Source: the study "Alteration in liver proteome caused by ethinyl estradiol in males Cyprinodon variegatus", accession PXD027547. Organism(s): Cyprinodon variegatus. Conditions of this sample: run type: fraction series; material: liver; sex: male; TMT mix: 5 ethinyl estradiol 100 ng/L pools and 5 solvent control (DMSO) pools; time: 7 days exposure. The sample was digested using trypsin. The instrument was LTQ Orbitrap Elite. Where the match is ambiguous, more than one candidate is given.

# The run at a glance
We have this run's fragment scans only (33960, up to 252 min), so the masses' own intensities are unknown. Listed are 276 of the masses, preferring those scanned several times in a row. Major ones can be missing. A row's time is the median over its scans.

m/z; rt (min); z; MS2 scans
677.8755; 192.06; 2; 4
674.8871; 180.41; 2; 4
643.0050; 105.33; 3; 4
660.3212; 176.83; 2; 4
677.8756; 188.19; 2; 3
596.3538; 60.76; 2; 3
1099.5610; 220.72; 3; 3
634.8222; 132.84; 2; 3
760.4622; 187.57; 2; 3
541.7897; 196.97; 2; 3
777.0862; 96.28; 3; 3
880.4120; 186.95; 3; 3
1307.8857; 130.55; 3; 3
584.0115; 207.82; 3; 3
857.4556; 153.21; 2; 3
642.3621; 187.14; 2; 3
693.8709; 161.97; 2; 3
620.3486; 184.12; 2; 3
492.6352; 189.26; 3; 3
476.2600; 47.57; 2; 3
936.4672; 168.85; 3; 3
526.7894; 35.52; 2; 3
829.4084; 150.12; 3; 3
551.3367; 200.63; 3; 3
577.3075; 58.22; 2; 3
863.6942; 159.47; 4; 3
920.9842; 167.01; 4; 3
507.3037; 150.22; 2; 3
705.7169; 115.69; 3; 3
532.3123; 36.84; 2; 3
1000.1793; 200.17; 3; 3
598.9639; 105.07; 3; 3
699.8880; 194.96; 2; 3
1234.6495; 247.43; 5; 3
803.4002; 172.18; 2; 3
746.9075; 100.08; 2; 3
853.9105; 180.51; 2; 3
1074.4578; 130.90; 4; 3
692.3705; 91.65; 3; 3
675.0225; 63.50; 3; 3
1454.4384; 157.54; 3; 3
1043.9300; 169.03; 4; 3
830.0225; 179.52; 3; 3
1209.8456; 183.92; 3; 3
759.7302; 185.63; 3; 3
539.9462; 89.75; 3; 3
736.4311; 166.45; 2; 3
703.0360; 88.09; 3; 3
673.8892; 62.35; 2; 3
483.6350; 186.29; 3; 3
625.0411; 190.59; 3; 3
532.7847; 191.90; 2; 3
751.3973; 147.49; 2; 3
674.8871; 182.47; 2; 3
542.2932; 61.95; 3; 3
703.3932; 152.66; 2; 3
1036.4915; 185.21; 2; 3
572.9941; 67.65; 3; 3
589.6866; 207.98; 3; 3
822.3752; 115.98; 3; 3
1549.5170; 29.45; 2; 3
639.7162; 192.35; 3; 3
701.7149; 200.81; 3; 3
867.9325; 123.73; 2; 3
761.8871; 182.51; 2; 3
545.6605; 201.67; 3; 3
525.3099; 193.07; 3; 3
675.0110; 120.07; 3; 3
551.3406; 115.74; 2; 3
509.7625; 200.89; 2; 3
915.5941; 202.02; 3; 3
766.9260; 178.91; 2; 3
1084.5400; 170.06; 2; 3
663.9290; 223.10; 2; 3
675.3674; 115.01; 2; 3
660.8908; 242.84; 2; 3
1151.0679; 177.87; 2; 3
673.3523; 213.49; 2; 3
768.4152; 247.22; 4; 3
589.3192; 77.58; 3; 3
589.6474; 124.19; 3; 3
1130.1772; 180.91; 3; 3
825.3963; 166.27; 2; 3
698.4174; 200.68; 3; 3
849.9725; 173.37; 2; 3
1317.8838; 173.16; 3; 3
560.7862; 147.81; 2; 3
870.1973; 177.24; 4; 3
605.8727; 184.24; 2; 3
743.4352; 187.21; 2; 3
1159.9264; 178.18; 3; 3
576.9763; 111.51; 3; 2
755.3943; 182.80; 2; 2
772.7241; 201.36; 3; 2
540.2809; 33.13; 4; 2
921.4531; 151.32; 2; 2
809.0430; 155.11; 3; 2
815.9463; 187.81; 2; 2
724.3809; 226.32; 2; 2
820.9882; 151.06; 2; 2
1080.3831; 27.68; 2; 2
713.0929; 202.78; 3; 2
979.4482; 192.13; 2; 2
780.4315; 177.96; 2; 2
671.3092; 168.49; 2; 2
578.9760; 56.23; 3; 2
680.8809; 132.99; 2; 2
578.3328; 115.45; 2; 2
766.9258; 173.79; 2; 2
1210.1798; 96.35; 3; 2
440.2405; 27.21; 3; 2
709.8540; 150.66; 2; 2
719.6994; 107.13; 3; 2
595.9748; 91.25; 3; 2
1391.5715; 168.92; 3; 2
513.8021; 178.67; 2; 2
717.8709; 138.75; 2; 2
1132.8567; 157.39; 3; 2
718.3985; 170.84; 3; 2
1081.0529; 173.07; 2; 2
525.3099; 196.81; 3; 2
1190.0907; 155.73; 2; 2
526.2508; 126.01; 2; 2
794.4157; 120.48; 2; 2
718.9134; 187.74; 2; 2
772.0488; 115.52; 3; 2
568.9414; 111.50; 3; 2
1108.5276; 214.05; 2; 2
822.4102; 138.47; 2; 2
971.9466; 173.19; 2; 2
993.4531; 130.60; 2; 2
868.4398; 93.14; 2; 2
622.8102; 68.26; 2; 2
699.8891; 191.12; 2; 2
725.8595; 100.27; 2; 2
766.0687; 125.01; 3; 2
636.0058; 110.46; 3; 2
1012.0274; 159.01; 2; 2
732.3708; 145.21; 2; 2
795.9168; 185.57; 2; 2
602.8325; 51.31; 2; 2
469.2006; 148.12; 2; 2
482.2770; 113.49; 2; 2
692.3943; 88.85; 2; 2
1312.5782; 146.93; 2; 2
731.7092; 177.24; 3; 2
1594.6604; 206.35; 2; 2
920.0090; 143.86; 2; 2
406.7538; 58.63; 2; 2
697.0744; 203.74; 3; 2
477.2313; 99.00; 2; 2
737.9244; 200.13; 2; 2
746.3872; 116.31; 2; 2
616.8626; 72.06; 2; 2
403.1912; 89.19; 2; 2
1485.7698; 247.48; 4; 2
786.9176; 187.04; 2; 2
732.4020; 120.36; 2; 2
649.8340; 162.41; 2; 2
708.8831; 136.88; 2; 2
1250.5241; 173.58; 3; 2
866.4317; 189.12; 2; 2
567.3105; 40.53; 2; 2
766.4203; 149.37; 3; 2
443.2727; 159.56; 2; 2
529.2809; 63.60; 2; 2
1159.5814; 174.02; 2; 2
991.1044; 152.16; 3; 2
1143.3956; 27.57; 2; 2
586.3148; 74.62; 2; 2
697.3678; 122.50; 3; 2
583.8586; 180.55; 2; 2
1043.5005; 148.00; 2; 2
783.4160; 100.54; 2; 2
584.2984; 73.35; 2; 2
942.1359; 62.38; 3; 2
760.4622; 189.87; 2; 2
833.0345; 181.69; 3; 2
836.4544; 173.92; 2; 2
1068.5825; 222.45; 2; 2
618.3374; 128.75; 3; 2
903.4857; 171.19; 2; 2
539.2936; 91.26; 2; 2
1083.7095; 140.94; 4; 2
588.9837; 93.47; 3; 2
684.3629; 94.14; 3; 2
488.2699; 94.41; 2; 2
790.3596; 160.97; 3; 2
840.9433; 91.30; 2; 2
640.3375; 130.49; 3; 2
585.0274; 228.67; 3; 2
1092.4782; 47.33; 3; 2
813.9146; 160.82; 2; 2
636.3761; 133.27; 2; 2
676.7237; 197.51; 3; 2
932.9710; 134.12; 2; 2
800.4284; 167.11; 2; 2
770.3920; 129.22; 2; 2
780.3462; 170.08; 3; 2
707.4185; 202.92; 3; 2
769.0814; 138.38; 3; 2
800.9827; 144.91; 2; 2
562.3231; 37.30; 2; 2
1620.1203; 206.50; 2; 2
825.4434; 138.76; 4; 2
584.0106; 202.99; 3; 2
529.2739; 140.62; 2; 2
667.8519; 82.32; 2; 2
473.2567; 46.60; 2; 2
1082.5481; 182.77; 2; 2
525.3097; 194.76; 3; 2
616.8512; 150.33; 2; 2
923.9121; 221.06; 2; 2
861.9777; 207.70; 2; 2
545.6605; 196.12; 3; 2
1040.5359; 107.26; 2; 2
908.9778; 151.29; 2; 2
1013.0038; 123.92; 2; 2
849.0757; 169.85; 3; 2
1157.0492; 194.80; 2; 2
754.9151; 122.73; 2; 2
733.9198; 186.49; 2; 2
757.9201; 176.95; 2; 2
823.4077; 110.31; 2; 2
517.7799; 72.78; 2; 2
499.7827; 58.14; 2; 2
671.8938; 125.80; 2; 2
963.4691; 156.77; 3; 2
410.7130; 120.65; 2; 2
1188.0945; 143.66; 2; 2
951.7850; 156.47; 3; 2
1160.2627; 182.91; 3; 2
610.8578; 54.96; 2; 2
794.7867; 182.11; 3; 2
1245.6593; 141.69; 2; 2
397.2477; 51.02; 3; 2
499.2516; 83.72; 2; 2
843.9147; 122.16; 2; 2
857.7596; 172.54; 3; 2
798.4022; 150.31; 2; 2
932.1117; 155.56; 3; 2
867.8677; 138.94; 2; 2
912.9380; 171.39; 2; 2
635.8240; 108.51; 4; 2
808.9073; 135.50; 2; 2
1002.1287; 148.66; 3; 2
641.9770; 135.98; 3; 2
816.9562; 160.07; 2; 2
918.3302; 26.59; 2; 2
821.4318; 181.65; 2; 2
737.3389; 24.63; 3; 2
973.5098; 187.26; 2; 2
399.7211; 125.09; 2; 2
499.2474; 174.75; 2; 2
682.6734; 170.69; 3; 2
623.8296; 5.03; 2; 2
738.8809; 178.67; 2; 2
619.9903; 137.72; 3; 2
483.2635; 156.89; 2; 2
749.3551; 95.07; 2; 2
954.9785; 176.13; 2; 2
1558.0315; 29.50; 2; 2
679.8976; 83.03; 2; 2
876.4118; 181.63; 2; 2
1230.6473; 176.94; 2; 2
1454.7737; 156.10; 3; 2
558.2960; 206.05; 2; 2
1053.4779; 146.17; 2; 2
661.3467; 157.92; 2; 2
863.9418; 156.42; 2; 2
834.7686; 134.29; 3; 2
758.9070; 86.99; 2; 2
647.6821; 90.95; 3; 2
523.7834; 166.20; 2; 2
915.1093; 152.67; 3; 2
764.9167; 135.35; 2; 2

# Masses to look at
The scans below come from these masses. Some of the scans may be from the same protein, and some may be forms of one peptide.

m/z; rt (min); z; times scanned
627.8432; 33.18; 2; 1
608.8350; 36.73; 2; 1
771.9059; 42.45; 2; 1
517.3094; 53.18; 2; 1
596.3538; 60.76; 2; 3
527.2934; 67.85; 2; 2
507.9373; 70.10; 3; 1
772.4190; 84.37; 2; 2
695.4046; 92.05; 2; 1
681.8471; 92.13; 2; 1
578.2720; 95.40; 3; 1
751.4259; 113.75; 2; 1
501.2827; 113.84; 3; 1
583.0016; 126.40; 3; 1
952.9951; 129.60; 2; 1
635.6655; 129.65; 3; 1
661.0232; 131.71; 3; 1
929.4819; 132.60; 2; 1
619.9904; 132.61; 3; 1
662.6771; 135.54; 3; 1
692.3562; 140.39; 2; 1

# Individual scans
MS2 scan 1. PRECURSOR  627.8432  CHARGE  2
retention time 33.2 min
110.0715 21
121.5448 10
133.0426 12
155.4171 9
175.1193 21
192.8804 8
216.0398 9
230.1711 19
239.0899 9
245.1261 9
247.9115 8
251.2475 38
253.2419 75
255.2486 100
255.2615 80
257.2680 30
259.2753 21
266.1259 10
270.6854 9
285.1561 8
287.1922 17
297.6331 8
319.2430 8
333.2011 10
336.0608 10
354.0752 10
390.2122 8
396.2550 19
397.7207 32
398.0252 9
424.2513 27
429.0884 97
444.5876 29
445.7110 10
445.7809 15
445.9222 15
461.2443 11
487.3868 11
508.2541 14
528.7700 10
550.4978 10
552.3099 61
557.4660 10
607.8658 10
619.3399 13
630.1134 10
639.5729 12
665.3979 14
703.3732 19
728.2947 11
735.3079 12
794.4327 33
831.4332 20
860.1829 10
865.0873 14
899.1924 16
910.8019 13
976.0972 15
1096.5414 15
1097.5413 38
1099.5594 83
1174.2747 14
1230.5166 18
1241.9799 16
Fragment matches: {"y1 +R": 175.1193, "y3 +QS": 390.2122, "y4 +A": 461.2443, "y6 +LE": 703.3732, "y7 +Q": 831.4332, "b1 +[TMT6plex]-G": 287.1922, "b2 +H": 424.2513, "b3 +Q": 552.3099, "b4 +L": 665.3979, "b4++": 333.2011, "b5 +E": 794.4327, "b5++": 397.7207, "y2-NH3": 245.1261, "a2": 396.2550, "int. HQLE": 508.2541, "imm H": 110.0715, "tag ion": 230.1711}
Possible sequences: {"[TMT6plex]-GHQLEAQSR": "99%"}
Protein: Propionyl-CoA carboxylase alpha chain, mitochondrial (A0A3Q2E016)

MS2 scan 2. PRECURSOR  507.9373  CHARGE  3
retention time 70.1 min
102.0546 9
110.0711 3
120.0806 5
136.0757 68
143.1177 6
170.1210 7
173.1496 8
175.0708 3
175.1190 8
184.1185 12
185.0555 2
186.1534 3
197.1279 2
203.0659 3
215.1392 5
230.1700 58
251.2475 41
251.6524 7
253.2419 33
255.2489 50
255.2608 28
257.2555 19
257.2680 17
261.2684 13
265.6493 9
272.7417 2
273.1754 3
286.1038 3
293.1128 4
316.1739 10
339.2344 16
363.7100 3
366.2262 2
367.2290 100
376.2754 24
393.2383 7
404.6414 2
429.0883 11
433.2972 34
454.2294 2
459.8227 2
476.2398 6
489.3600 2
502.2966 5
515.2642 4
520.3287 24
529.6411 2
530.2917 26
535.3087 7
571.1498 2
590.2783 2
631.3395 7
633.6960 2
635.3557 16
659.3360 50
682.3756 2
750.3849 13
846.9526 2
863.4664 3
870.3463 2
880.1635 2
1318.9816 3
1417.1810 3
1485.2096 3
Fragment matches: {"y1 +K[TMT6plex]": 376.2754, "y2 +G": 433.2972, "y3 +S": 520.3287, "y4 +D": 635.3557, "y5 +D": 750.3849, "y6 +L": 863.4664, "b1 +[TMT6plex]-H": 367.2290, "b1++": 184.1185, "b2 +Y": 530.2917, "b2++": 265.6493, "b3 +E": 659.3360, "a1": 339.2344, "a2": 502.2966, "a3": 631.3395, "int. DS-CO": 175.0708, "int. DS-H2O": 185.0555, "int. DS": 203.0659, "int. YE": 293.1128, "imm E": 102.0546, "imm H": 110.0711, "imm Y": 136.0757, "tag ion": 230.1700}
Possible sequences: {"[TMT6plex]-HYELDDSGK[TMT6plex]": "99%"}
Protein: Syntaxin binding protein 3 (A0A3Q2E4Y2)

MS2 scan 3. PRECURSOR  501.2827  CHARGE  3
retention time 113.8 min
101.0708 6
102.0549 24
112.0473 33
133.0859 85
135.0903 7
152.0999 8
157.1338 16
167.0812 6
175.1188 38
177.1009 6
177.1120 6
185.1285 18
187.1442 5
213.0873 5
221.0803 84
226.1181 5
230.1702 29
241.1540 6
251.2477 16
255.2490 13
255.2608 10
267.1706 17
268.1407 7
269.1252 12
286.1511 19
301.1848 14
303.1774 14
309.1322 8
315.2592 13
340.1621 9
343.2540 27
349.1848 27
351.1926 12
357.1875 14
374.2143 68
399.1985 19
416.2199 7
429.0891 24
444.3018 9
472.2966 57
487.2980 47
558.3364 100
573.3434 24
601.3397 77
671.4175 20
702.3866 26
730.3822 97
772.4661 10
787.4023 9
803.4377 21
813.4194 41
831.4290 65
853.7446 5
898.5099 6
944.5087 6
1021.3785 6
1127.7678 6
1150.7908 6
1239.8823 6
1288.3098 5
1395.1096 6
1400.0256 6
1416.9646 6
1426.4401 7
Fragment matches: {"y1 +R": 175.1188, "y2 +Q": 303.1774, "y3 +A": 374.2143, "y4 +I": 487.2980, "y5 +A": 558.3364, "y6 +L": 671.4175, "y7 +T": 772.4661, "b1 +[TMT6plex]-L": 343.2540, "b2 +E": 472.2966, "b3 +E": 601.3397, "b4 +E": 730.3822, "b5 +T": 831.4290, "b6 +L": 944.5087, "y2-NH3": 286.1511, "y3-NH3": 357.1875, "b5-H2O": 813.4194, "a1": 315.2592, "a2": 444.3018, "a3": 573.3434, "a4": 702.3866, "a5": 803.4377, "int. LA-CO": 157.1338, "int. LA": 185.1285, "imm Q": 101.0708, "imm E": 102.0549, "tag ion": 230.1702}
Possible sequences: {"[TMT6plex]-LEEETLAIAQR": "90%"}
Protein: Enoyl-CoA hydratase domain-containing protein 3, mitochondrial (A0A3Q2DQE2)

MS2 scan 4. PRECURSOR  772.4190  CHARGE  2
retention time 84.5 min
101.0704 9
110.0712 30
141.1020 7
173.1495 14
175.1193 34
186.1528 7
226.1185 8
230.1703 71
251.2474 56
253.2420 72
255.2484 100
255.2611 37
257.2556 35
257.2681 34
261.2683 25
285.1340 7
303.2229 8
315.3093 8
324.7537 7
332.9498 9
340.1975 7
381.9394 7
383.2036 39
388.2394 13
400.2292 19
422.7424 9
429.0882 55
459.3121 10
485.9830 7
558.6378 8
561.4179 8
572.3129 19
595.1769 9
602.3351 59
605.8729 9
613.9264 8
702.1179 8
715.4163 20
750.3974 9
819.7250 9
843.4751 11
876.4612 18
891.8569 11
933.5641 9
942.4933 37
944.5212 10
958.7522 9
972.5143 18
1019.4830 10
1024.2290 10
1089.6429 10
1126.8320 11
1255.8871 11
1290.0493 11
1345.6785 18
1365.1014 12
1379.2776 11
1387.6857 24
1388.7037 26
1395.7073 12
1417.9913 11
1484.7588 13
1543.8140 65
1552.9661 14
Fragment matches: {"y1 +R": 175.1193, "y4 +PAG": 400.2292, "y6 +AT": 572.3129, "y9 +LQE": 942.4933, "b2 +[TMT6plex]-TG": 388.2394, "b4 +VD": 602.3351, "b5 +L": 715.4163, "b6 +Q": 843.4751, "b7 +E": 972.5143, "y4-NH3": 383.2036, "a1": 303.2229, "a3": 459.3121, "a7": 944.5212, "prec": 1543.8140, "int. PAG": 226.1185, "imm Q": 101.0704, "tag ion": 230.1703}
Possible sequences: {"[TMT6plex]-TGVDLQEATPAGR": "99%"}
Protein: small monomeric GTPase (A0A3Q2DGG8)

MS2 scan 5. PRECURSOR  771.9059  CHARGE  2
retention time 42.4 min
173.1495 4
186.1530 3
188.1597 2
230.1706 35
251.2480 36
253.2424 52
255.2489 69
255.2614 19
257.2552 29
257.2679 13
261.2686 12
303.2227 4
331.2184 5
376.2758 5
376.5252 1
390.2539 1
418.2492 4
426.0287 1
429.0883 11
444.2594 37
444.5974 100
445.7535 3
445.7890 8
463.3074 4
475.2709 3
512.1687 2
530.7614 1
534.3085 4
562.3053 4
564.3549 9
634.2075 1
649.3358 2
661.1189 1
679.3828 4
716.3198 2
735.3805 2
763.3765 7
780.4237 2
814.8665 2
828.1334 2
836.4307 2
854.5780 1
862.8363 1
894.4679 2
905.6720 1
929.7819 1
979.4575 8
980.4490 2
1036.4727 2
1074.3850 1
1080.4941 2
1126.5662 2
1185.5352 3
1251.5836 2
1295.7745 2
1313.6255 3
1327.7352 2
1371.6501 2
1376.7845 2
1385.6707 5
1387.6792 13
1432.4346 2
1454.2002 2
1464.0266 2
Fragment matches: {"y1 +K[TMT6plex]": 376.2758, "y2 +S": 463.3074, "y3 +T": 564.3549, "y4 +D": 679.3828, "y5 +T": 780.4237, "y6 +N": 894.4679, "b1 +[TMT6plex]-T": 331.2184, "b2 +S": 418.2492, "b3 +G": 475.2709, "b4 +S": 562.3053, "b5 +S": 649.3358, "b6 +N": 763.3765, "b8 +TD": 979.4575, "b9 +T": 1080.4941, "a1": 303.2227, "a2": 390.2539, "a4": 534.3085, "a6": 735.3805, "tag ion": 230.1706}
Possible sequences: {"[TMT6plex]-TSGSSNTDTSK[TMT6plex]": "90%"}
Protein: Non-selective voltage-gated ion channel VDAC2 (A0A3Q2FYY3)

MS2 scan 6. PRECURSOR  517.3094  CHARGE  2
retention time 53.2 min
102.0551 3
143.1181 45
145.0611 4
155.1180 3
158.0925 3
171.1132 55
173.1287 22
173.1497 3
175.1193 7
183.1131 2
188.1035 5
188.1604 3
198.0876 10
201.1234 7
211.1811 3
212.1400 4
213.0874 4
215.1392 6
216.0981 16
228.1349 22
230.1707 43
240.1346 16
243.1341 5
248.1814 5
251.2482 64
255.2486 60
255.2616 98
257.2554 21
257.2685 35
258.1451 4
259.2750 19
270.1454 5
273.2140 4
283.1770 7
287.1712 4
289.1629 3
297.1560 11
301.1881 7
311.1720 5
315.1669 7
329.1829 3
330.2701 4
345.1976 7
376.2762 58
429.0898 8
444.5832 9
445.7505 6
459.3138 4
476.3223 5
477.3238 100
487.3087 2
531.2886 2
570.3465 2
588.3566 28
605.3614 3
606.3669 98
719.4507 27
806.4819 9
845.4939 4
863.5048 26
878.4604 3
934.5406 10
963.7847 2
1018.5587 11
Fragment matches: {"y1 +K[TMT6plex]": 376.2762, "y2 +T": 477.3238, "y3 +E": 606.3669, "y4 +L": 719.4507, "y5 +S": 806.4819, "y6 +G": 863.5048, "y7 +A": 934.5406, "b2 +VA": 171.1132, "b3 +G": 228.1349, "b4 +S": 315.1669, "y2-H2O": 459.3138, "y3-H2O": 588.3566, "y6-H2O": 845.4939, "b4-H2O": 297.1560, "a2": 143.1181, "a4": 287.1712, "int. GS": 145.0611, "int. SL-CO": 173.1287, "int. SL-H2O": 183.1131, "int. AGS-H2O": 198.0876, "int. SL": 201.1234, "int. LE-CO": 215.1392, "int. AGS": 216.0981, "int. GSL-H2O": 240.1346, "int. LE": 243.1341, "int. GSL": 258.1451, "int. AGSL": 329.1829, "imm E": 102.0551, "tag ion": 230.1707}
Possible sequences: {"VAGSLETK[TMT6plex]": "99%"}
Protein: Non-selective voltage-gated ion channel VDAC2 (A0A3Q2FYY3)

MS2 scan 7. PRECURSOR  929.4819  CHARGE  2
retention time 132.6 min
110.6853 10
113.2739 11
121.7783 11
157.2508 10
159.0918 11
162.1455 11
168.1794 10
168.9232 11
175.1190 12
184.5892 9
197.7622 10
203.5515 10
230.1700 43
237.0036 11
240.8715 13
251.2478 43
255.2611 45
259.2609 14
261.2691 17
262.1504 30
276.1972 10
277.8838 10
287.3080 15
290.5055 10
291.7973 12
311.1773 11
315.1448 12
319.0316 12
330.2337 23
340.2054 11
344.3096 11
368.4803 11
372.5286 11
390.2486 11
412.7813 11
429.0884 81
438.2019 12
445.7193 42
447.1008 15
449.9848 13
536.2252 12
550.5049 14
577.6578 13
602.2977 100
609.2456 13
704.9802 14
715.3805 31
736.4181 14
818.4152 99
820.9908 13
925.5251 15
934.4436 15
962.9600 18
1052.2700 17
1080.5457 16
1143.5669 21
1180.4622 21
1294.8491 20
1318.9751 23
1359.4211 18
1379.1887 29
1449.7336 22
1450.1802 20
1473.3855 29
Fragment matches: {"y1 +R": 175.1190, "y2 +S": 262.1504, "y7": 818.4152, "b3 +[TMT6plex]-QED": 602.2977, "b4 +I": 715.3805, "b6 +PI": 925.5251, "b8-NH3": 1080.5457, "a1": 330.2337, "int. GWA": 315.1448, "imm W": 159.0918, "tag ion": 230.1700}
Possible sequences: {"[TMT6plex]-QEDIPIN[Deamidated]GWAIESR": "35%"}
Protein: Propionyl-CoA carboxylase alpha chain, mitochondrial (A0A3Q2E016), if the peptide is right

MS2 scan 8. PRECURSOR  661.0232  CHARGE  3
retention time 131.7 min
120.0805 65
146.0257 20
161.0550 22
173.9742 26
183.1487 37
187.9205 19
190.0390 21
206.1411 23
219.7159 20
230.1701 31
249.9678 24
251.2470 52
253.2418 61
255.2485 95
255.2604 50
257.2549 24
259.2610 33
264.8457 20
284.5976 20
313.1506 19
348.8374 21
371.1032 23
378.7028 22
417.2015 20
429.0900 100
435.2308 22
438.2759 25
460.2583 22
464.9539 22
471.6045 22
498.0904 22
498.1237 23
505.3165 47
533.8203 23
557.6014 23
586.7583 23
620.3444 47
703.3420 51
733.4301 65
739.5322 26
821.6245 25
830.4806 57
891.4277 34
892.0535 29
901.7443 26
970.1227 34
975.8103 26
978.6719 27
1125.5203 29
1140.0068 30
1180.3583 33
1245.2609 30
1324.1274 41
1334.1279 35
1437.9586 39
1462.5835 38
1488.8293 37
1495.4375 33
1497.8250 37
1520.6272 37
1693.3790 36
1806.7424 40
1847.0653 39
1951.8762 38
Fragment matches: {"y2 +EK[TMT6plex]": 505.3165, "y3 +D": 620.3444, "y4 +L": 733.4301, "y5 +P": 830.4806, "b2 +[TMT6plex]-TE": 460.2583, "b4 +QD": 703.3420, "b6 +TS": 891.4277, "imm F": 120.0805, "tag ion": 230.1701}
Possible sequences: {"[TMT6plex]-TEQDTSLFPLDEK[TMT6plex]": "99%"}
Protein: glutamine--fructose-6-phosphate transaminase (isomerizing) (A0A3Q2FRW6)

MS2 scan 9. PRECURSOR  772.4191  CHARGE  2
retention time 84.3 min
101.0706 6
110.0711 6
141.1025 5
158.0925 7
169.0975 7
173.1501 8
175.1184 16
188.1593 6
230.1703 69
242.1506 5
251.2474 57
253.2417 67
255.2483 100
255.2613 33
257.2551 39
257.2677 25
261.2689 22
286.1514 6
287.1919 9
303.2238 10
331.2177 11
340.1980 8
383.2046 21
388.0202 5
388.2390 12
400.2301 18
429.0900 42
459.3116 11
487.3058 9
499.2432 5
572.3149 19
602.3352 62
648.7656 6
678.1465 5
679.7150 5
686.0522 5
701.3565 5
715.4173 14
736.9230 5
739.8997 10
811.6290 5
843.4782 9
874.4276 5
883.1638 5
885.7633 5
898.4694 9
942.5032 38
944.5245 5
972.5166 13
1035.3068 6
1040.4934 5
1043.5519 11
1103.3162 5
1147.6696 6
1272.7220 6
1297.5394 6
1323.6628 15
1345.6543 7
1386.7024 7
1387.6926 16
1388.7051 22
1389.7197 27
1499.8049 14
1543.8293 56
Same precursor as scan 4 and at about the same time. Shared peaks include scan 4's b4, b5, b6, b7, y1, y4, y6 and y9.
Fragment matches: {"y1 +R": 175.1184, "y4 +PAG": 400.2301, "y6 +AT": 572.3149, "y7 +E": 701.3565, "y9 +LQ": 942.5032, "b1 +[TMT6plex]-T": 331.2177, "b2 +G": 388.2390, "b3 +V": 487.3058, "b4 +D": 602.3352, "b5 +L": 715.4173, "b6 +Q": 843.4782, "b7 +E": 972.5166, "b8 +A": 1043.5519, "y1-NH3": 158.0925, "y3-NH3": 286.1514, "y4-NH3": 383.2046, "y10-NH3": 1040.4934, "a1": 303.2238, "a3": 459.3116, "a7": 944.5245, "prec": 1543.8293, "imm Q": 101.0706, "tag ion": 230.1703}
Possible sequences: {"[TMT6plex]-TGVDLQEATPAGR": "99%"}
Protein: small monomeric GTPase (A0A3Q2DGG8)

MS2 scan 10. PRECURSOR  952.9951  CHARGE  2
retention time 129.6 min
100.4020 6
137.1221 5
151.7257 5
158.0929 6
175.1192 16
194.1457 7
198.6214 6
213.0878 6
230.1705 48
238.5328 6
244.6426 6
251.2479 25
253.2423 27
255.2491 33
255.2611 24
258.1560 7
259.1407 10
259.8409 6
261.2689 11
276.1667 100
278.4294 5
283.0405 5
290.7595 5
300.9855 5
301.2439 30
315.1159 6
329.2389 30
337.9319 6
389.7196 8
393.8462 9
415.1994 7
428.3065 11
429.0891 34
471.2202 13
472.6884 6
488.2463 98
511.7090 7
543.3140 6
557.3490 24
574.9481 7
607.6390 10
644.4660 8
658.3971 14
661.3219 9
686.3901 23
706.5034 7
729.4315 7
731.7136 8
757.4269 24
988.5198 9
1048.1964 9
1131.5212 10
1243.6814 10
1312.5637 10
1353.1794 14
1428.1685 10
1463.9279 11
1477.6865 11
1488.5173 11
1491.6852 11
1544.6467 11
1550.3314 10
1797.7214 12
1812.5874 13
Fragment matches: {"y1 +R": 175.1192, "y2 +T": 276.1667, "y4 +PD": 488.2463, "y13": 1477.6865, "b1 +[TMT6plex]-V": 329.2389, "b2 +V": 428.3065, "b3 +E": 557.3490, "b4 +E": 686.3901, "b5 +A": 757.4269, "y1-NH3": 158.0929, "y2-H2O": 258.1560, "y2-NH3": 259.1407, "y4-NH3": 471.2202, "y10-NH3": 1131.5212, "a1": 301.2439, "a4": 658.3971, "a5": 729.4315, "int. DP": 213.0878, "int. PSTFLD": 661.3219, "tag ion": 230.1705}
Possible sequences: {"[TMT6plex]-VVEEAPSTFLDPDTR": "99%"}
Protein: Propionyl-CoA carboxylase alpha chain, mitochondrial (A0A3Q2E016)

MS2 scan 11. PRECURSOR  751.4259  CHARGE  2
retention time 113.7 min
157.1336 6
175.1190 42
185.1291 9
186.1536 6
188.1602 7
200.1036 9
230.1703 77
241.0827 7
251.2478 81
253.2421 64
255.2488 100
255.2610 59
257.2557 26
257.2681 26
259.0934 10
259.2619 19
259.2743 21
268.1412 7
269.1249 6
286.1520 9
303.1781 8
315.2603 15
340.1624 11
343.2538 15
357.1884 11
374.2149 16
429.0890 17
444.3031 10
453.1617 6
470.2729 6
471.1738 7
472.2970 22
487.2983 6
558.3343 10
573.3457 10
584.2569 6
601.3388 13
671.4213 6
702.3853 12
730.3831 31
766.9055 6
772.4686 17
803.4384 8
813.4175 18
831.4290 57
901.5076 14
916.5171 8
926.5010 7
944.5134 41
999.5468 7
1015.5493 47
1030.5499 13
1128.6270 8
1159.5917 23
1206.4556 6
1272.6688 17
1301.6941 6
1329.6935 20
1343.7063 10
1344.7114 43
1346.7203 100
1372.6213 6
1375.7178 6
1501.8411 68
Same neutral mass as scan 3, at another charge and at about the same time. The peaks in common include that scan's b6, y1, y2, y3, y4, y5, y6 and y7.
Fragment matches: {"y1 +R": 175.1190, "y2 +Q": 303.1781, "y3 +A": 374.2149, "y4 +I": 487.2983, "y5 +A": 558.3343, "y6 +L": 671.4213, "y7 +T": 772.4686, "y8 +E": 901.5076, "y9 +E": 1030.5499, "y10 +E": 1159.5917, "b1 +[TMT6plex]-L": 343.2538, "b2 +E": 472.2970, "b3 +E": 601.3388, "b4 +E": 730.3831, "b5 +T": 831.4290, "b6 +L": 944.5134, "b7 +A": 1015.5493, "b8 +I": 1128.6270, "y2-NH3": 286.1520, "y3-NH3": 357.1884, "y4-NH3": 470.2729, "b5-H2O": 813.4175, "b6-H2O": 926.5010, "a1": 315.2603, "a2": 444.3031, "a3": 573.3457, "a4": 702.3853, "a5": 803.4384, "a6": 916.5171, "prec": 1501.8411, "tag ion": 230.1703}
Possible sequences: {"[TMT6plex]-LEEETLAIAQR": "99%"}
Protein: Enoyl-CoA hydratase domain-containing protein 3, mitochondrial (A0A3Q2DQE2)

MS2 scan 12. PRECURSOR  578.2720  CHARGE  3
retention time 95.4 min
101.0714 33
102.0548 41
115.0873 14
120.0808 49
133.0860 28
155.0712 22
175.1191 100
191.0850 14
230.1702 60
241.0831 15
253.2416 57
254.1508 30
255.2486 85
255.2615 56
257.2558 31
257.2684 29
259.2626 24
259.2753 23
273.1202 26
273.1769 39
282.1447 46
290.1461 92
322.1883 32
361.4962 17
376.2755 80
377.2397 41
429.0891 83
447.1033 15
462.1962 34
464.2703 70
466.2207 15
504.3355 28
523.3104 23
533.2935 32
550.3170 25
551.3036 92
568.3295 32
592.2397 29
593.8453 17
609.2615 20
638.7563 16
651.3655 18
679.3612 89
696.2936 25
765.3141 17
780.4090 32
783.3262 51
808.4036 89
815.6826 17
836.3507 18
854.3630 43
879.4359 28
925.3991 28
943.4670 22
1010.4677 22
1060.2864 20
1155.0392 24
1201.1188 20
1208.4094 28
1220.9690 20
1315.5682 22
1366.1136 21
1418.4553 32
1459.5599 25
Fragment matches: {"y1 +R": 175.1191, "y2 +D": 290.1461, "y4 +GD": 462.1962, "y5 +F": 609.2615, "y6 +S": 696.2936, "y7 +S": 783.3262, "y8 +A": 854.3630, "y9 +A": 925.3991, "b1 +[TMT6plex]-F": 377.2397, "b2 +S": 464.2703, "b3 +S": 551.3036, "b4 +Q": 679.3612, "b5 +E": 808.4036, "b6 +A": 879.4359, "y2-NH3": 273.1202, "y5-NH3": 592.2397, "y7-H2O": 765.3141, "y8-H2O": 836.3507, "b3-H2O": 533.2935, "a3": 523.3104, "a4": 651.3655, "a5": 780.4090, "imm Q": 101.0714, "imm E": 102.0548, "imm F": 120.0808, "tag ion": 230.1702}
Possible sequences: {"[TMT6plex]-FSSQEAASSFGDDR": "99%"}
Protein: Propionyl-CoA carboxylase alpha chain, mitochondrial (A0A3Q2E016)

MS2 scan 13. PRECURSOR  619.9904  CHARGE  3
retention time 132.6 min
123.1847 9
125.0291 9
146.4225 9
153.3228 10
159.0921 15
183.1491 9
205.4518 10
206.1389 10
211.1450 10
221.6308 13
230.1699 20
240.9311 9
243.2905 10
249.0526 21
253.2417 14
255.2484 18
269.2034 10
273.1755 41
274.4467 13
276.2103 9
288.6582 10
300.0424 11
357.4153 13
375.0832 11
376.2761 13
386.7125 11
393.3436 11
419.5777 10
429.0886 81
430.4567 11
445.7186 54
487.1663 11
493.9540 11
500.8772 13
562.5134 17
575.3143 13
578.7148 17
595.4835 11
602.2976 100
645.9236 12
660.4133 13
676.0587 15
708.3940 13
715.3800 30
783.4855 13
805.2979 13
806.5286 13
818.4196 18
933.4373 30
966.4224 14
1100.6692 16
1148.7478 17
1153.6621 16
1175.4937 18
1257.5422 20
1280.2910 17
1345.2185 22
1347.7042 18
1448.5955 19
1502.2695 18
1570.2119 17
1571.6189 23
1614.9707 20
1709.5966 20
Fragment matches: {"y5": 575.3143, "y7 +GW": 818.4196, "y8 +N[Deamidated]": 933.4373, "b3 +[TMT6plex]-QED": 602.2976, "b4 +I": 715.3800, "imm W": 159.0921, "tag ion": 230.1699}
Possible sequences: {"[TMT6plex]-QEDIPIN[Deamidated]GWAIESR": "25%"}
Protein: Propionyl-CoA carboxylase alpha chain, mitochondrial (A0A3Q2E016), if the peptide is right

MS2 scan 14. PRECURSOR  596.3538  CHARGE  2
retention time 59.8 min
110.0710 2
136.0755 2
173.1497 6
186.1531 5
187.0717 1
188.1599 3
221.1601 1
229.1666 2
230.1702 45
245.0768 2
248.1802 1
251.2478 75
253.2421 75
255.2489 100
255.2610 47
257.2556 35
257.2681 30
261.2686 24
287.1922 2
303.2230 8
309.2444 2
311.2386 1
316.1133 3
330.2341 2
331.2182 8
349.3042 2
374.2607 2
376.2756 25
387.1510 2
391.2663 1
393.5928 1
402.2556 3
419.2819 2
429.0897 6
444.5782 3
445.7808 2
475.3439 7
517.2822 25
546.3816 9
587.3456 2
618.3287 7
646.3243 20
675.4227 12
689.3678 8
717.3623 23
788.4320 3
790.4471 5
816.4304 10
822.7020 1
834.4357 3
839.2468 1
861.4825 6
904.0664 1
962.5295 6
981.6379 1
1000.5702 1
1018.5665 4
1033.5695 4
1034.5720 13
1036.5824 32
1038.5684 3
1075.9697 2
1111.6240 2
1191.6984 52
Fragment matches: {"y1 +K[TMT6plex]": 376.2756, "y2 +V": 475.3439, "y3 +A": 546.3816, "y4 +E": 675.4227, "y5 +D": 790.4471, "y6 +A": 861.4825, "b1 +[TMT6plex]-T": 331.2182, "b2 +A": 402.2556, "b3 +D": 517.2822, "b4 +E": 646.3243, "b5 +A": 717.3623, "b6 +V": 816.4304, "a1": 303.2230, "a2": 374.2607, "a4": 618.3287, "a5": 689.3678, "a6": 788.4320, "prec-H2O++": 587.3456, "prec": 1191.6984, "int. ADE": 316.1133, "int. ADEA": 387.1510, "tag ion": 230.1702}
Possible sequences: {"[TMT6plex]-TADEAVK[TMT6plex]": "99%"}
Protein: Propionyl-CoA carboxylase alpha chain, mitochondrial (A0A3Q2E016)

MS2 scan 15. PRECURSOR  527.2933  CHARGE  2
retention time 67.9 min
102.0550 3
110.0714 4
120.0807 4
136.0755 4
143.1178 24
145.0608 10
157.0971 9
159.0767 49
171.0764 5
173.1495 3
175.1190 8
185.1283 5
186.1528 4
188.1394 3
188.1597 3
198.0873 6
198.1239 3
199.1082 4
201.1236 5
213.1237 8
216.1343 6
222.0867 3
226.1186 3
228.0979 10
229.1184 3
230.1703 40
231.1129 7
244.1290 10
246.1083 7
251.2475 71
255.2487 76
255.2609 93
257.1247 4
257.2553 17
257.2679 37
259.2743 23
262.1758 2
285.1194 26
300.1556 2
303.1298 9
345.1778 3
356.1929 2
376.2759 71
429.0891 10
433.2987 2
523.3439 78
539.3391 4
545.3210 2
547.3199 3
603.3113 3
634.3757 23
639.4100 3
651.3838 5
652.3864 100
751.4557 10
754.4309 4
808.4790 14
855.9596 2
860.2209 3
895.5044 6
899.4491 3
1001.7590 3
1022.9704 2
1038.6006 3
Fragment matches: {"y1 +K[TMT6plex]": 376.2759, "y2 +F": 523.3439, "y3 +E": 652.3864, "y4 +V": 751.4557, "y5 +G": 808.4790, "y6 +S": 895.5044, "b2 +SA": 159.0767, "b3 +S": 246.1083, "b4 +G": 303.1298, "y3-H2O": 634.3757, "b3-H2O": 228.0979, "b4-H2O": 285.1194, "int. SG": 145.0608, "int. GV": 157.0971, "int. VE-CO": 201.1236, "int. SGV-H2O": 226.1186, "int. VE": 229.1184, "int. SGV": 244.1290, "imm E": 102.0550, "imm F": 120.0807, "tag ion": 230.1703}
Possible sequences: {"SASGVEFK[TMT6plex]": "99%"}
Protein: Non-selective voltage-gated ion channel VDAC2 (A0A3Q2FYY3)

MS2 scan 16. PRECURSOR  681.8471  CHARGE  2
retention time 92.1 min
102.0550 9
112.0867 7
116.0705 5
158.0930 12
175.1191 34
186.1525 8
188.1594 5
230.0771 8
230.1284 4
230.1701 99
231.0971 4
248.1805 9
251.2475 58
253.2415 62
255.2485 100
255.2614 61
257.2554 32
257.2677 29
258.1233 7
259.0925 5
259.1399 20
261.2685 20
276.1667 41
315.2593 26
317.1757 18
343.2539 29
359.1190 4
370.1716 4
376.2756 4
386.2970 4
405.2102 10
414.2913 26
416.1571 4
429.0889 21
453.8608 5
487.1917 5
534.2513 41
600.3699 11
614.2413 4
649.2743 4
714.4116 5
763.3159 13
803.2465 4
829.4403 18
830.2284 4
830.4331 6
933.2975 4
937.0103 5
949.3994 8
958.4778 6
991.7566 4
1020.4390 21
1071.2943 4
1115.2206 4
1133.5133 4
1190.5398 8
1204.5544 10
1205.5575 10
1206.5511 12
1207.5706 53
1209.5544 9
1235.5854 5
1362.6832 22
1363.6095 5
Fragment matches: {"y1 +R": 175.1191, "y2 +T": 276.1667, "y3 +E": 405.2102, "y4 +E": 534.2513, "y5 +D": 649.2743, "y6 +N": 763.3159, "y7 +W": 949.3994, "y8 +A": 1020.4390, "b1 +[TMT6plex]-I": 343.2539, "b2 +A": 414.2913, "b3 +W": 600.3699, "b4 +N": 714.4116, "b5 +D": 829.4403, "b6 +E": 958.4778, "y1-NH3": 158.0930, "y2-NH3": 259.1399, "a1": 315.2593, "a2": 386.2970, "prec": 1362.6832, "int. NDE": 359.1190, "int. WND": 416.1571, "int. AWND": 487.1917, "imm E": 102.0550, "imm R-NH3": 112.0867, "tag ion": 230.1701}
Possible sequences: {"[TMT6plex]-IAWNDEETR": "99%"}
Protein: Propionyl-CoA carboxylase alpha chain, mitochondrial (A0A3Q2E016)

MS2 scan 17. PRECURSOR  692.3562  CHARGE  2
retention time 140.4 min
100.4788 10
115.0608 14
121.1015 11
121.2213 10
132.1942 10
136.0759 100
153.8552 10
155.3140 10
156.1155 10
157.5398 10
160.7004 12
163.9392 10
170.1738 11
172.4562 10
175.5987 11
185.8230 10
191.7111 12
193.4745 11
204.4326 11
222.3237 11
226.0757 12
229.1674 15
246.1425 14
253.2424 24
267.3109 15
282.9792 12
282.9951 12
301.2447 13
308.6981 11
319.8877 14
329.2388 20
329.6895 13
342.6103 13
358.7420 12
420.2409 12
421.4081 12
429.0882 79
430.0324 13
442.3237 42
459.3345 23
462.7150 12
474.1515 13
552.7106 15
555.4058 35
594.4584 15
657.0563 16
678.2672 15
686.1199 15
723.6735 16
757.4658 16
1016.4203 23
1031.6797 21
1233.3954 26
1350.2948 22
Fragment matches: {"b1 +[TMT6plex]-V": 329.2388, "b2 +I": 442.3237, "b3 +I": 555.4058, "b5 +SD": 757.4658, "a1": 301.2447, "imm Y": 136.0759}
Possible sequences: {"[TMT6plex]-VIISDC[Carbamidomethyl]GEYV": "90%"}
Protein: Peptidyl-prolyl cis-trans isomerase E (A0A3Q2EE51)

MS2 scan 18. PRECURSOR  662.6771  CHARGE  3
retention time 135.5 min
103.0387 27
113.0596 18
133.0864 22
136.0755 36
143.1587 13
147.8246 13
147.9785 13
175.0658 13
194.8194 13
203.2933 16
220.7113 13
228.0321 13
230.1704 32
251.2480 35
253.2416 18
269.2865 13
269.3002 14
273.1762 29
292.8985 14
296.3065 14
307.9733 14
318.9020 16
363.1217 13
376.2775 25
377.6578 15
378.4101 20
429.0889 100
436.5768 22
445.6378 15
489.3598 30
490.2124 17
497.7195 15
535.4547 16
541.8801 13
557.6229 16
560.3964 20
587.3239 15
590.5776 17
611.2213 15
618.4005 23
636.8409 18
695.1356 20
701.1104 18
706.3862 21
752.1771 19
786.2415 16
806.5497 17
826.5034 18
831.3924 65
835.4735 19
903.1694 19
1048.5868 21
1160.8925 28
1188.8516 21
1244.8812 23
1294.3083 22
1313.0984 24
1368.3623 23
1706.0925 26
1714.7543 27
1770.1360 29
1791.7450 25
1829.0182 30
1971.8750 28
Fragment matches: {"y1 +K[TMT6plex]": 376.2775, "y2 +L": 489.3598, "y3 +E": 618.4005, "b3 +[TMT6plex]-ELD": 587.3239, "b5 +ED": 831.3924, "imm Y": 136.0755, "tag ion": 230.1704}
Possible sequences: {"[TMT6plex]-ELDEDYLC[Carbamidomethyl]TELK[TMT6plex]": "65%"}
Protein: Coactosin-like protein (A0A3Q2E1B5), if the peptide is right

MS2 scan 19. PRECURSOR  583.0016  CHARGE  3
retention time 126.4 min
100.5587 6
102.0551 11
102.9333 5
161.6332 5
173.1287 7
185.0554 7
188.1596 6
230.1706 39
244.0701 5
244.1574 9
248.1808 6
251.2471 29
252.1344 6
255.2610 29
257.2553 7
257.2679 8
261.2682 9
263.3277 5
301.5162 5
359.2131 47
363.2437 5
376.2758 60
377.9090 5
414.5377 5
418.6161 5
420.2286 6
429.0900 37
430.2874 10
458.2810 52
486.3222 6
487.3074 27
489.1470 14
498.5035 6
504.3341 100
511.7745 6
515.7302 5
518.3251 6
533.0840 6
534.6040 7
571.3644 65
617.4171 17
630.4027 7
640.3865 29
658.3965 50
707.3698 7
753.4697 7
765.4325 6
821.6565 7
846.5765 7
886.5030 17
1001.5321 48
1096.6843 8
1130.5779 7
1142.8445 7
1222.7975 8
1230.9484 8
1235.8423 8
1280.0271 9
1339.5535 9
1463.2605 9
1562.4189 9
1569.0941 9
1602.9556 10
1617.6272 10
Fragment matches: {"y1 +K[TMT6plex]": 376.2758, "y2 +Q": 504.3341, "y3 +I": 617.4171, "b1 +[TMT6plex]-E": 359.2131, "b2 +V": 458.2810, "b3 +L": 571.3644, "b4 +S": 658.3965, "b6 +LD": 886.5030, "b7 +D": 1001.5321, "b8 +E": 1130.5779, "y2-H2O": 486.3222, "y2-NH3": 487.3074, "y2-NH3++": 244.1574, "b4-H2O": 640.3865, "b5-H2O": 753.4697, "a2": 430.2874, "a4": 630.4027, "imm E": 102.0551, "tag ion": 230.1706}
Possible sequences: {"[TMT6plex]-EVLSLDDEIQK[TMT6plex]": "99%"}
Protein: glutamine--fructose-6-phosphate transaminase (isomerizing) (A0A3Q2FRW6)

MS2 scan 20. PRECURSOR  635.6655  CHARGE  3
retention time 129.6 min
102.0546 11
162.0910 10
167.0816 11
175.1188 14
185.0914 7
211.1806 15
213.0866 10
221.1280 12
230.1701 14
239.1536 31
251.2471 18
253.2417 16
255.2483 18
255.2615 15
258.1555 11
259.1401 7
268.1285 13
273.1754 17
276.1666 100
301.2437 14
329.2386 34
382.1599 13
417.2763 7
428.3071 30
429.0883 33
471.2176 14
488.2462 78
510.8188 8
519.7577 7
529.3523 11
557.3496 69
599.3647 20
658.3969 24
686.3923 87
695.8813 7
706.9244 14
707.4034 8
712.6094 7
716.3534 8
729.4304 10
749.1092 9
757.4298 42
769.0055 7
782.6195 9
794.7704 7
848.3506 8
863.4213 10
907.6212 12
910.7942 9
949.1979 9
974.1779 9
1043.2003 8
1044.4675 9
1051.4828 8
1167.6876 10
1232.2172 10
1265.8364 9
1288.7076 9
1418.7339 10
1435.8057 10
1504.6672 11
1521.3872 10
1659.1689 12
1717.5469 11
Same neutral mass as scan 10, in a different charge state and at about the same time. The peaks in common include that scan's b1, b2, b3, b4, b5, y1, y2 and y4.
Fragment matches: {"y1 +R": 175.1188, "y2 +T": 276.1666, "y4 +PD": 488.2462, "y6 +LD": 716.3534, "y7 +F": 863.4213, "b1 +[TMT6plex]-V": 329.2386, "b2 +V": 428.3071, "b3 +E": 557.3496, "b4 +E": 686.3923, "b5 +A": 757.4298, "y2-H2O": 258.1555, "y2-NH3": 259.1401, "y4-NH3": 471.2176, "a1": 301.2437, "a3": 529.3523, "a4": 658.3969, "a5": 729.4304, "int. PS-H2O": 167.0816, "int. PS": 185.0914, "int. DP": 213.0866, "imm E": 102.0546, "tag ion": 230.1701}
Possible sequences: {"[TMT6plex]-VVEEAPSTFLDPDTR": "99%"}
Protein: Propionyl-CoA carboxylase alpha chain, mitochondrial (A0A3Q2E016)

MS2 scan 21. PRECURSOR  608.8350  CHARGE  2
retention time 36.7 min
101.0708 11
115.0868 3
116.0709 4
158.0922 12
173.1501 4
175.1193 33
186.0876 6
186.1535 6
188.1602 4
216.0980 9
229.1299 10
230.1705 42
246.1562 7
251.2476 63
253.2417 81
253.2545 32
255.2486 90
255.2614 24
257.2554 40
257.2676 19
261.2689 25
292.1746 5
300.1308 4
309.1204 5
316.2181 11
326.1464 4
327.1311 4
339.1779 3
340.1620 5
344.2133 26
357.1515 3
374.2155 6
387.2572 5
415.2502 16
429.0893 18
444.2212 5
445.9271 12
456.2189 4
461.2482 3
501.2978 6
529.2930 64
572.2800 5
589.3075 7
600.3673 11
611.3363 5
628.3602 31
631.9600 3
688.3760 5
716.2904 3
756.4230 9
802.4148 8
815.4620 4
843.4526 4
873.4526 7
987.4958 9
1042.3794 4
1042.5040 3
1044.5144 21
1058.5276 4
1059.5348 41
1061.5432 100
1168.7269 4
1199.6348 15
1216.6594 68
Fragment matches: {"y1 +R": 175.1193, "y2 +A": 246.1562, "y3 +Q": 374.2155, "y4 +S": 461.2482, "y5 +Q": 589.3075, "y6 +V": 688.3760, "y7 +N": 802.4148, "y8 +A": 873.4526, "b1 +[TMT6plex]-N": 344.2133, "b2 +A": 415.2502, "b3 +N": 529.2930, "b4 +V": 628.3602, "b5 +Q": 756.4230, "b6 +S": 843.4526, "y1-NH3": 158.0922, "y2-NH3": 229.1299, "y4-NH3": 444.2212, "y5-NH3": 572.2800, "b4-NH3": 611.3363, "a1": 316.2181, "a2": 387.2572, "a3": 501.2978, "a4": 600.3673, "a6": 815.4620, "prec": 1216.6594, "imm Q": 101.0708, "tag ion": 230.1705}
Possible sequences: {"[TMT6plex]-NANVQSQAR": "99%"}
Protein: E3 UFM1-protein ligase 1 (A0A3Q2CWR1)

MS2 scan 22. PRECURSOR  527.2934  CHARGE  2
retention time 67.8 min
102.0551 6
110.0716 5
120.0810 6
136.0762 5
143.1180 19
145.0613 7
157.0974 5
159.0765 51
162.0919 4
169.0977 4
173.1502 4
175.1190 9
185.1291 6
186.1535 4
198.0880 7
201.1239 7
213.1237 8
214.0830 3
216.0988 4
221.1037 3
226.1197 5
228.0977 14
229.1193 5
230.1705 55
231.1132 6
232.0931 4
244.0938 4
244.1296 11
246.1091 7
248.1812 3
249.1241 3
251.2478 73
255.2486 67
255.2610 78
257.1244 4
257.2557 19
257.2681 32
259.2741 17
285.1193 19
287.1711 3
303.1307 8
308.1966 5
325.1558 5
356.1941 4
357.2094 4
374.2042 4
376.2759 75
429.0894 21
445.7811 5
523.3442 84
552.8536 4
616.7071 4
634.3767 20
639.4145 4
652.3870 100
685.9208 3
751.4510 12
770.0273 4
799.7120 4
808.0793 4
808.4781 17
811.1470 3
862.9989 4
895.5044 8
The same precursor as scan 15 and at about the same time. The peaks in common include that scan's b3, b4, y1, y2, y3, y4, y5 and y6.
Fragment matches: {"y1 +K[TMT6plex]": 376.2759, "y2 +F": 523.3442, "y3 +E": 652.3870, "y4 +V": 751.4510, "y5 +G": 808.4781, "y6 +S": 895.5044, "b2 +SA": 159.0765, "b3 +S": 246.1091, "b4 +G": 303.1307, "y3-H2O": 634.3767, "b3-H2O": 228.0977, "b4-H2O": 285.1193, "int. SG": 145.0613, "int. GV": 157.0974, "int. ASG-H2O": 198.0880, "int. VE-CO": 201.1239, "int. ASG": 216.0988, "int. SGV-H2O": 226.1197, "int. VE": 229.1193, "int. SGV": 244.1296, "imm E": 102.0551, "imm F": 120.0810, "tag ion": 230.1705}
Possible sequences: {"SASGVEFK[TMT6plex]": "99%"}
Protein: Non-selective voltage-gated ion channel VDAC2 (A0A3Q2FYY3)

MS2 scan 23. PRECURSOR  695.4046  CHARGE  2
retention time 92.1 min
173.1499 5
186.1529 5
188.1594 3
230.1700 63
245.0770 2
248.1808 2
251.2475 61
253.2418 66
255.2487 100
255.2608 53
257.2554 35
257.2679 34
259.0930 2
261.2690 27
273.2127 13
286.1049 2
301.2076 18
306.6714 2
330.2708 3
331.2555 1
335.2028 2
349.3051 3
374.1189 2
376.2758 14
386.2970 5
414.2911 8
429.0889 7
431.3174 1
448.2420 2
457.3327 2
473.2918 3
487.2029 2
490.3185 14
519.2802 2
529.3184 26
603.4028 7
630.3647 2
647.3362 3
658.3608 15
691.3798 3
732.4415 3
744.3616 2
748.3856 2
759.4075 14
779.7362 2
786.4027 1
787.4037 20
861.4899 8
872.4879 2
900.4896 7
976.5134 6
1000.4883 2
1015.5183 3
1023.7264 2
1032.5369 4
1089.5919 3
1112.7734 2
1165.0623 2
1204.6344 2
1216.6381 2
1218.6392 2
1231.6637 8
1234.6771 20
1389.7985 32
Fragment matches: {"y1 +K[TMT6plex]": 376.2758, "y2 +N": 490.3185, "y3 +I": 603.4028, "y4 +E": 732.4415, "y5 +E": 861.4899, "y6 +D": 976.5134, "y7 +L": 1089.5919, "b1 +[TMT6plex]-A": 301.2076, "b2 +L": 414.2911, "b3 +D": 529.3184, "b4 +E": 658.3608, "b5 +E": 787.4037, "b6 +I": 900.4896, "y2-NH3": 473.2918, "a1": 273.2127, "a2": 386.2970, "a4": 630.3647, "a5": 759.4075, "a6": 872.4879, "prec": 1389.7985, "int. DEE": 374.1189, "int. LDEE": 487.2029, "tag ion": 230.1700}
Possible sequences: {"[TMT6plex]-ALDEEINK[TMT6plex]": "99%"}
Protein: glutamine--fructose-6-phosphate transaminase (isomerizing) (A0A3Q2FRW6)

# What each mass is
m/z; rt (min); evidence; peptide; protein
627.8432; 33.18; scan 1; [TMT6plex]-GHQLEAQSR; Propionyl-CoA carboxylase alpha chain, mitochondrial (A0A3Q2E016)
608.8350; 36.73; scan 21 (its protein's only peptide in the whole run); [TMT6plex]-NANVQSQAR; E3 UFM1-protein ligase 1 (A0A3Q2CWR1) (rests on one peptide)
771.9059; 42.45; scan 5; [TMT6plex]-TSGSSNTDTSK[TMT6plex]; Non-selective voltage-gated ion channel VDAC2 (A0A3Q2FYY3)
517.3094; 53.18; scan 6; VAGSLETK[TMT6plex]; Non-selective voltage-gated ion channel VDAC2 (A0A3Q2FYY3)
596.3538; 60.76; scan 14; [TMT6plex]-TADEAVK[TMT6plex]; Propionyl-CoA carboxylase alpha chain, mitochondrial (A0A3Q2E016)
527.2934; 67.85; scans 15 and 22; SASGVEFK[TMT6plex]; Non-selective voltage-gated ion channel VDAC2 (A0A3Q2FYY3)
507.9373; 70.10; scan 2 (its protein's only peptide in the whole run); [TMT6plex]-HYELDDSGK[TMT6plex]; Syntaxin binding protein 3 (A0A3Q2E4Y2) (rests on one peptide)
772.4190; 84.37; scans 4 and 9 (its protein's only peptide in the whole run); [TMT6plex]-TGVDLQEATPAGR; small monomeric GTPase (A0A3Q2DGG8) (rests on one peptide)
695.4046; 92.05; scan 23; [TMT6plex]-ALDEEINK[TMT6plex]; glutamine--fructose-6-phosphate transaminase (isomerizing) (A0A3Q2FRW6)
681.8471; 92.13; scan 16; [TMT6plex]-IAWNDEETR; Propionyl-CoA carboxylase alpha chain, mitochondrial (A0A3Q2E016)
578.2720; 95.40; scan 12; [TMT6plex]-FSSQEAASSFGDDR; Propionyl-CoA carboxylase alpha chain, mitochondrial (A0A3Q2E016)
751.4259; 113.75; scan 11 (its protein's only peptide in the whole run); [TMT6plex]-LEEETLAIAQR; Enoyl-CoA hydratase domain-containing protein 3, mitochondrial (A0A3Q2DQE2) (rests on one peptide)
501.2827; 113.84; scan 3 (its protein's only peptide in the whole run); [TMT6plex]-LEEETLAIAQR; Enoyl-CoA hydratase domain-containing protein 3, mitochondrial (A0A3Q2DQE2) (rests on one peptide)
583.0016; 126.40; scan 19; [TMT6plex]-EVLSLDDEIQK[TMT6plex]; glutamine--fructose-6-phosphate transaminase (isomerizing) (A0A3Q2FRW6)
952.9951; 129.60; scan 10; [TMT6plex]-VVEEAPSTFLDPDTR; Propionyl-CoA carboxylase alpha chain, mitochondrial (A0A3Q2E016)
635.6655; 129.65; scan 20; [TMT6plex]-VVEEAPSTFLDPDTR; Propionyl-CoA carboxylase alpha chain, mitochondrial (A0A3Q2E016)
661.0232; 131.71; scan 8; [TMT6plex]-TEQDTSLFPLDEK[TMT6plex]; glutamine--fructose-6-phosphate transaminase (isomerizing) (A0A3Q2FRW6)
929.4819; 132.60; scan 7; [TMT6plex]-QEDIPIN[Deamidated]GWAIESR (only a guess); Propionyl-CoA carboxylase alpha chain, mitochondrial (A0A3Q2E016), if the peptide is right
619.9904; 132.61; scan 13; [TMT6plex]-QEDIPIN[Deamidated]GWAIESR (only a guess); Propionyl-CoA carboxylase alpha chain, mitochondrial (A0A3Q2E016), if the peptide is right
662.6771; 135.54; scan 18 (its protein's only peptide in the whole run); [TMT6plex]-ELDEDYLC[Carbamidomethyl]TELK[TMT6plex] (uncertain); Coactosin-like protein (A0A3Q2E1B5), if the peptide is right (rests on one peptide)
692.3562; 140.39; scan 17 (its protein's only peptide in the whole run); [TMT6plex]-VIISDC[Carbamidomethyl]GEYV; Peptidyl-prolyl cis-trans isomerase E (A0A3Q2EE51) (rests on one peptide)

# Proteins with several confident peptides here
- Scans 1, 10, 12, 14, 16 and 20: 5 peptides of Propionyl-CoA carboxylase alpha chain, mitochondrial (A0A3Q2E016). These scans cover residues 97-103, 127-135, 140-153, 195-209 and 410-418 of its 624 residues. Scans 7 and 13 may belong here too.
- Scans 5, 6, 15 and 22: 3 peptides of Non-selective voltage-gated ion channel VDAC2 (A0A3Q2FYY3). These scans cover residues 35-61 of its 108 residues.
- Scans 8, 19 and 23: 3 peptides of glutamine--fructose-6-phosphate transaminase (isomerizing) (A0A3Q2FRW6). These scans cover residues 68-75, 242-254 and 520-530 of its 682 residues.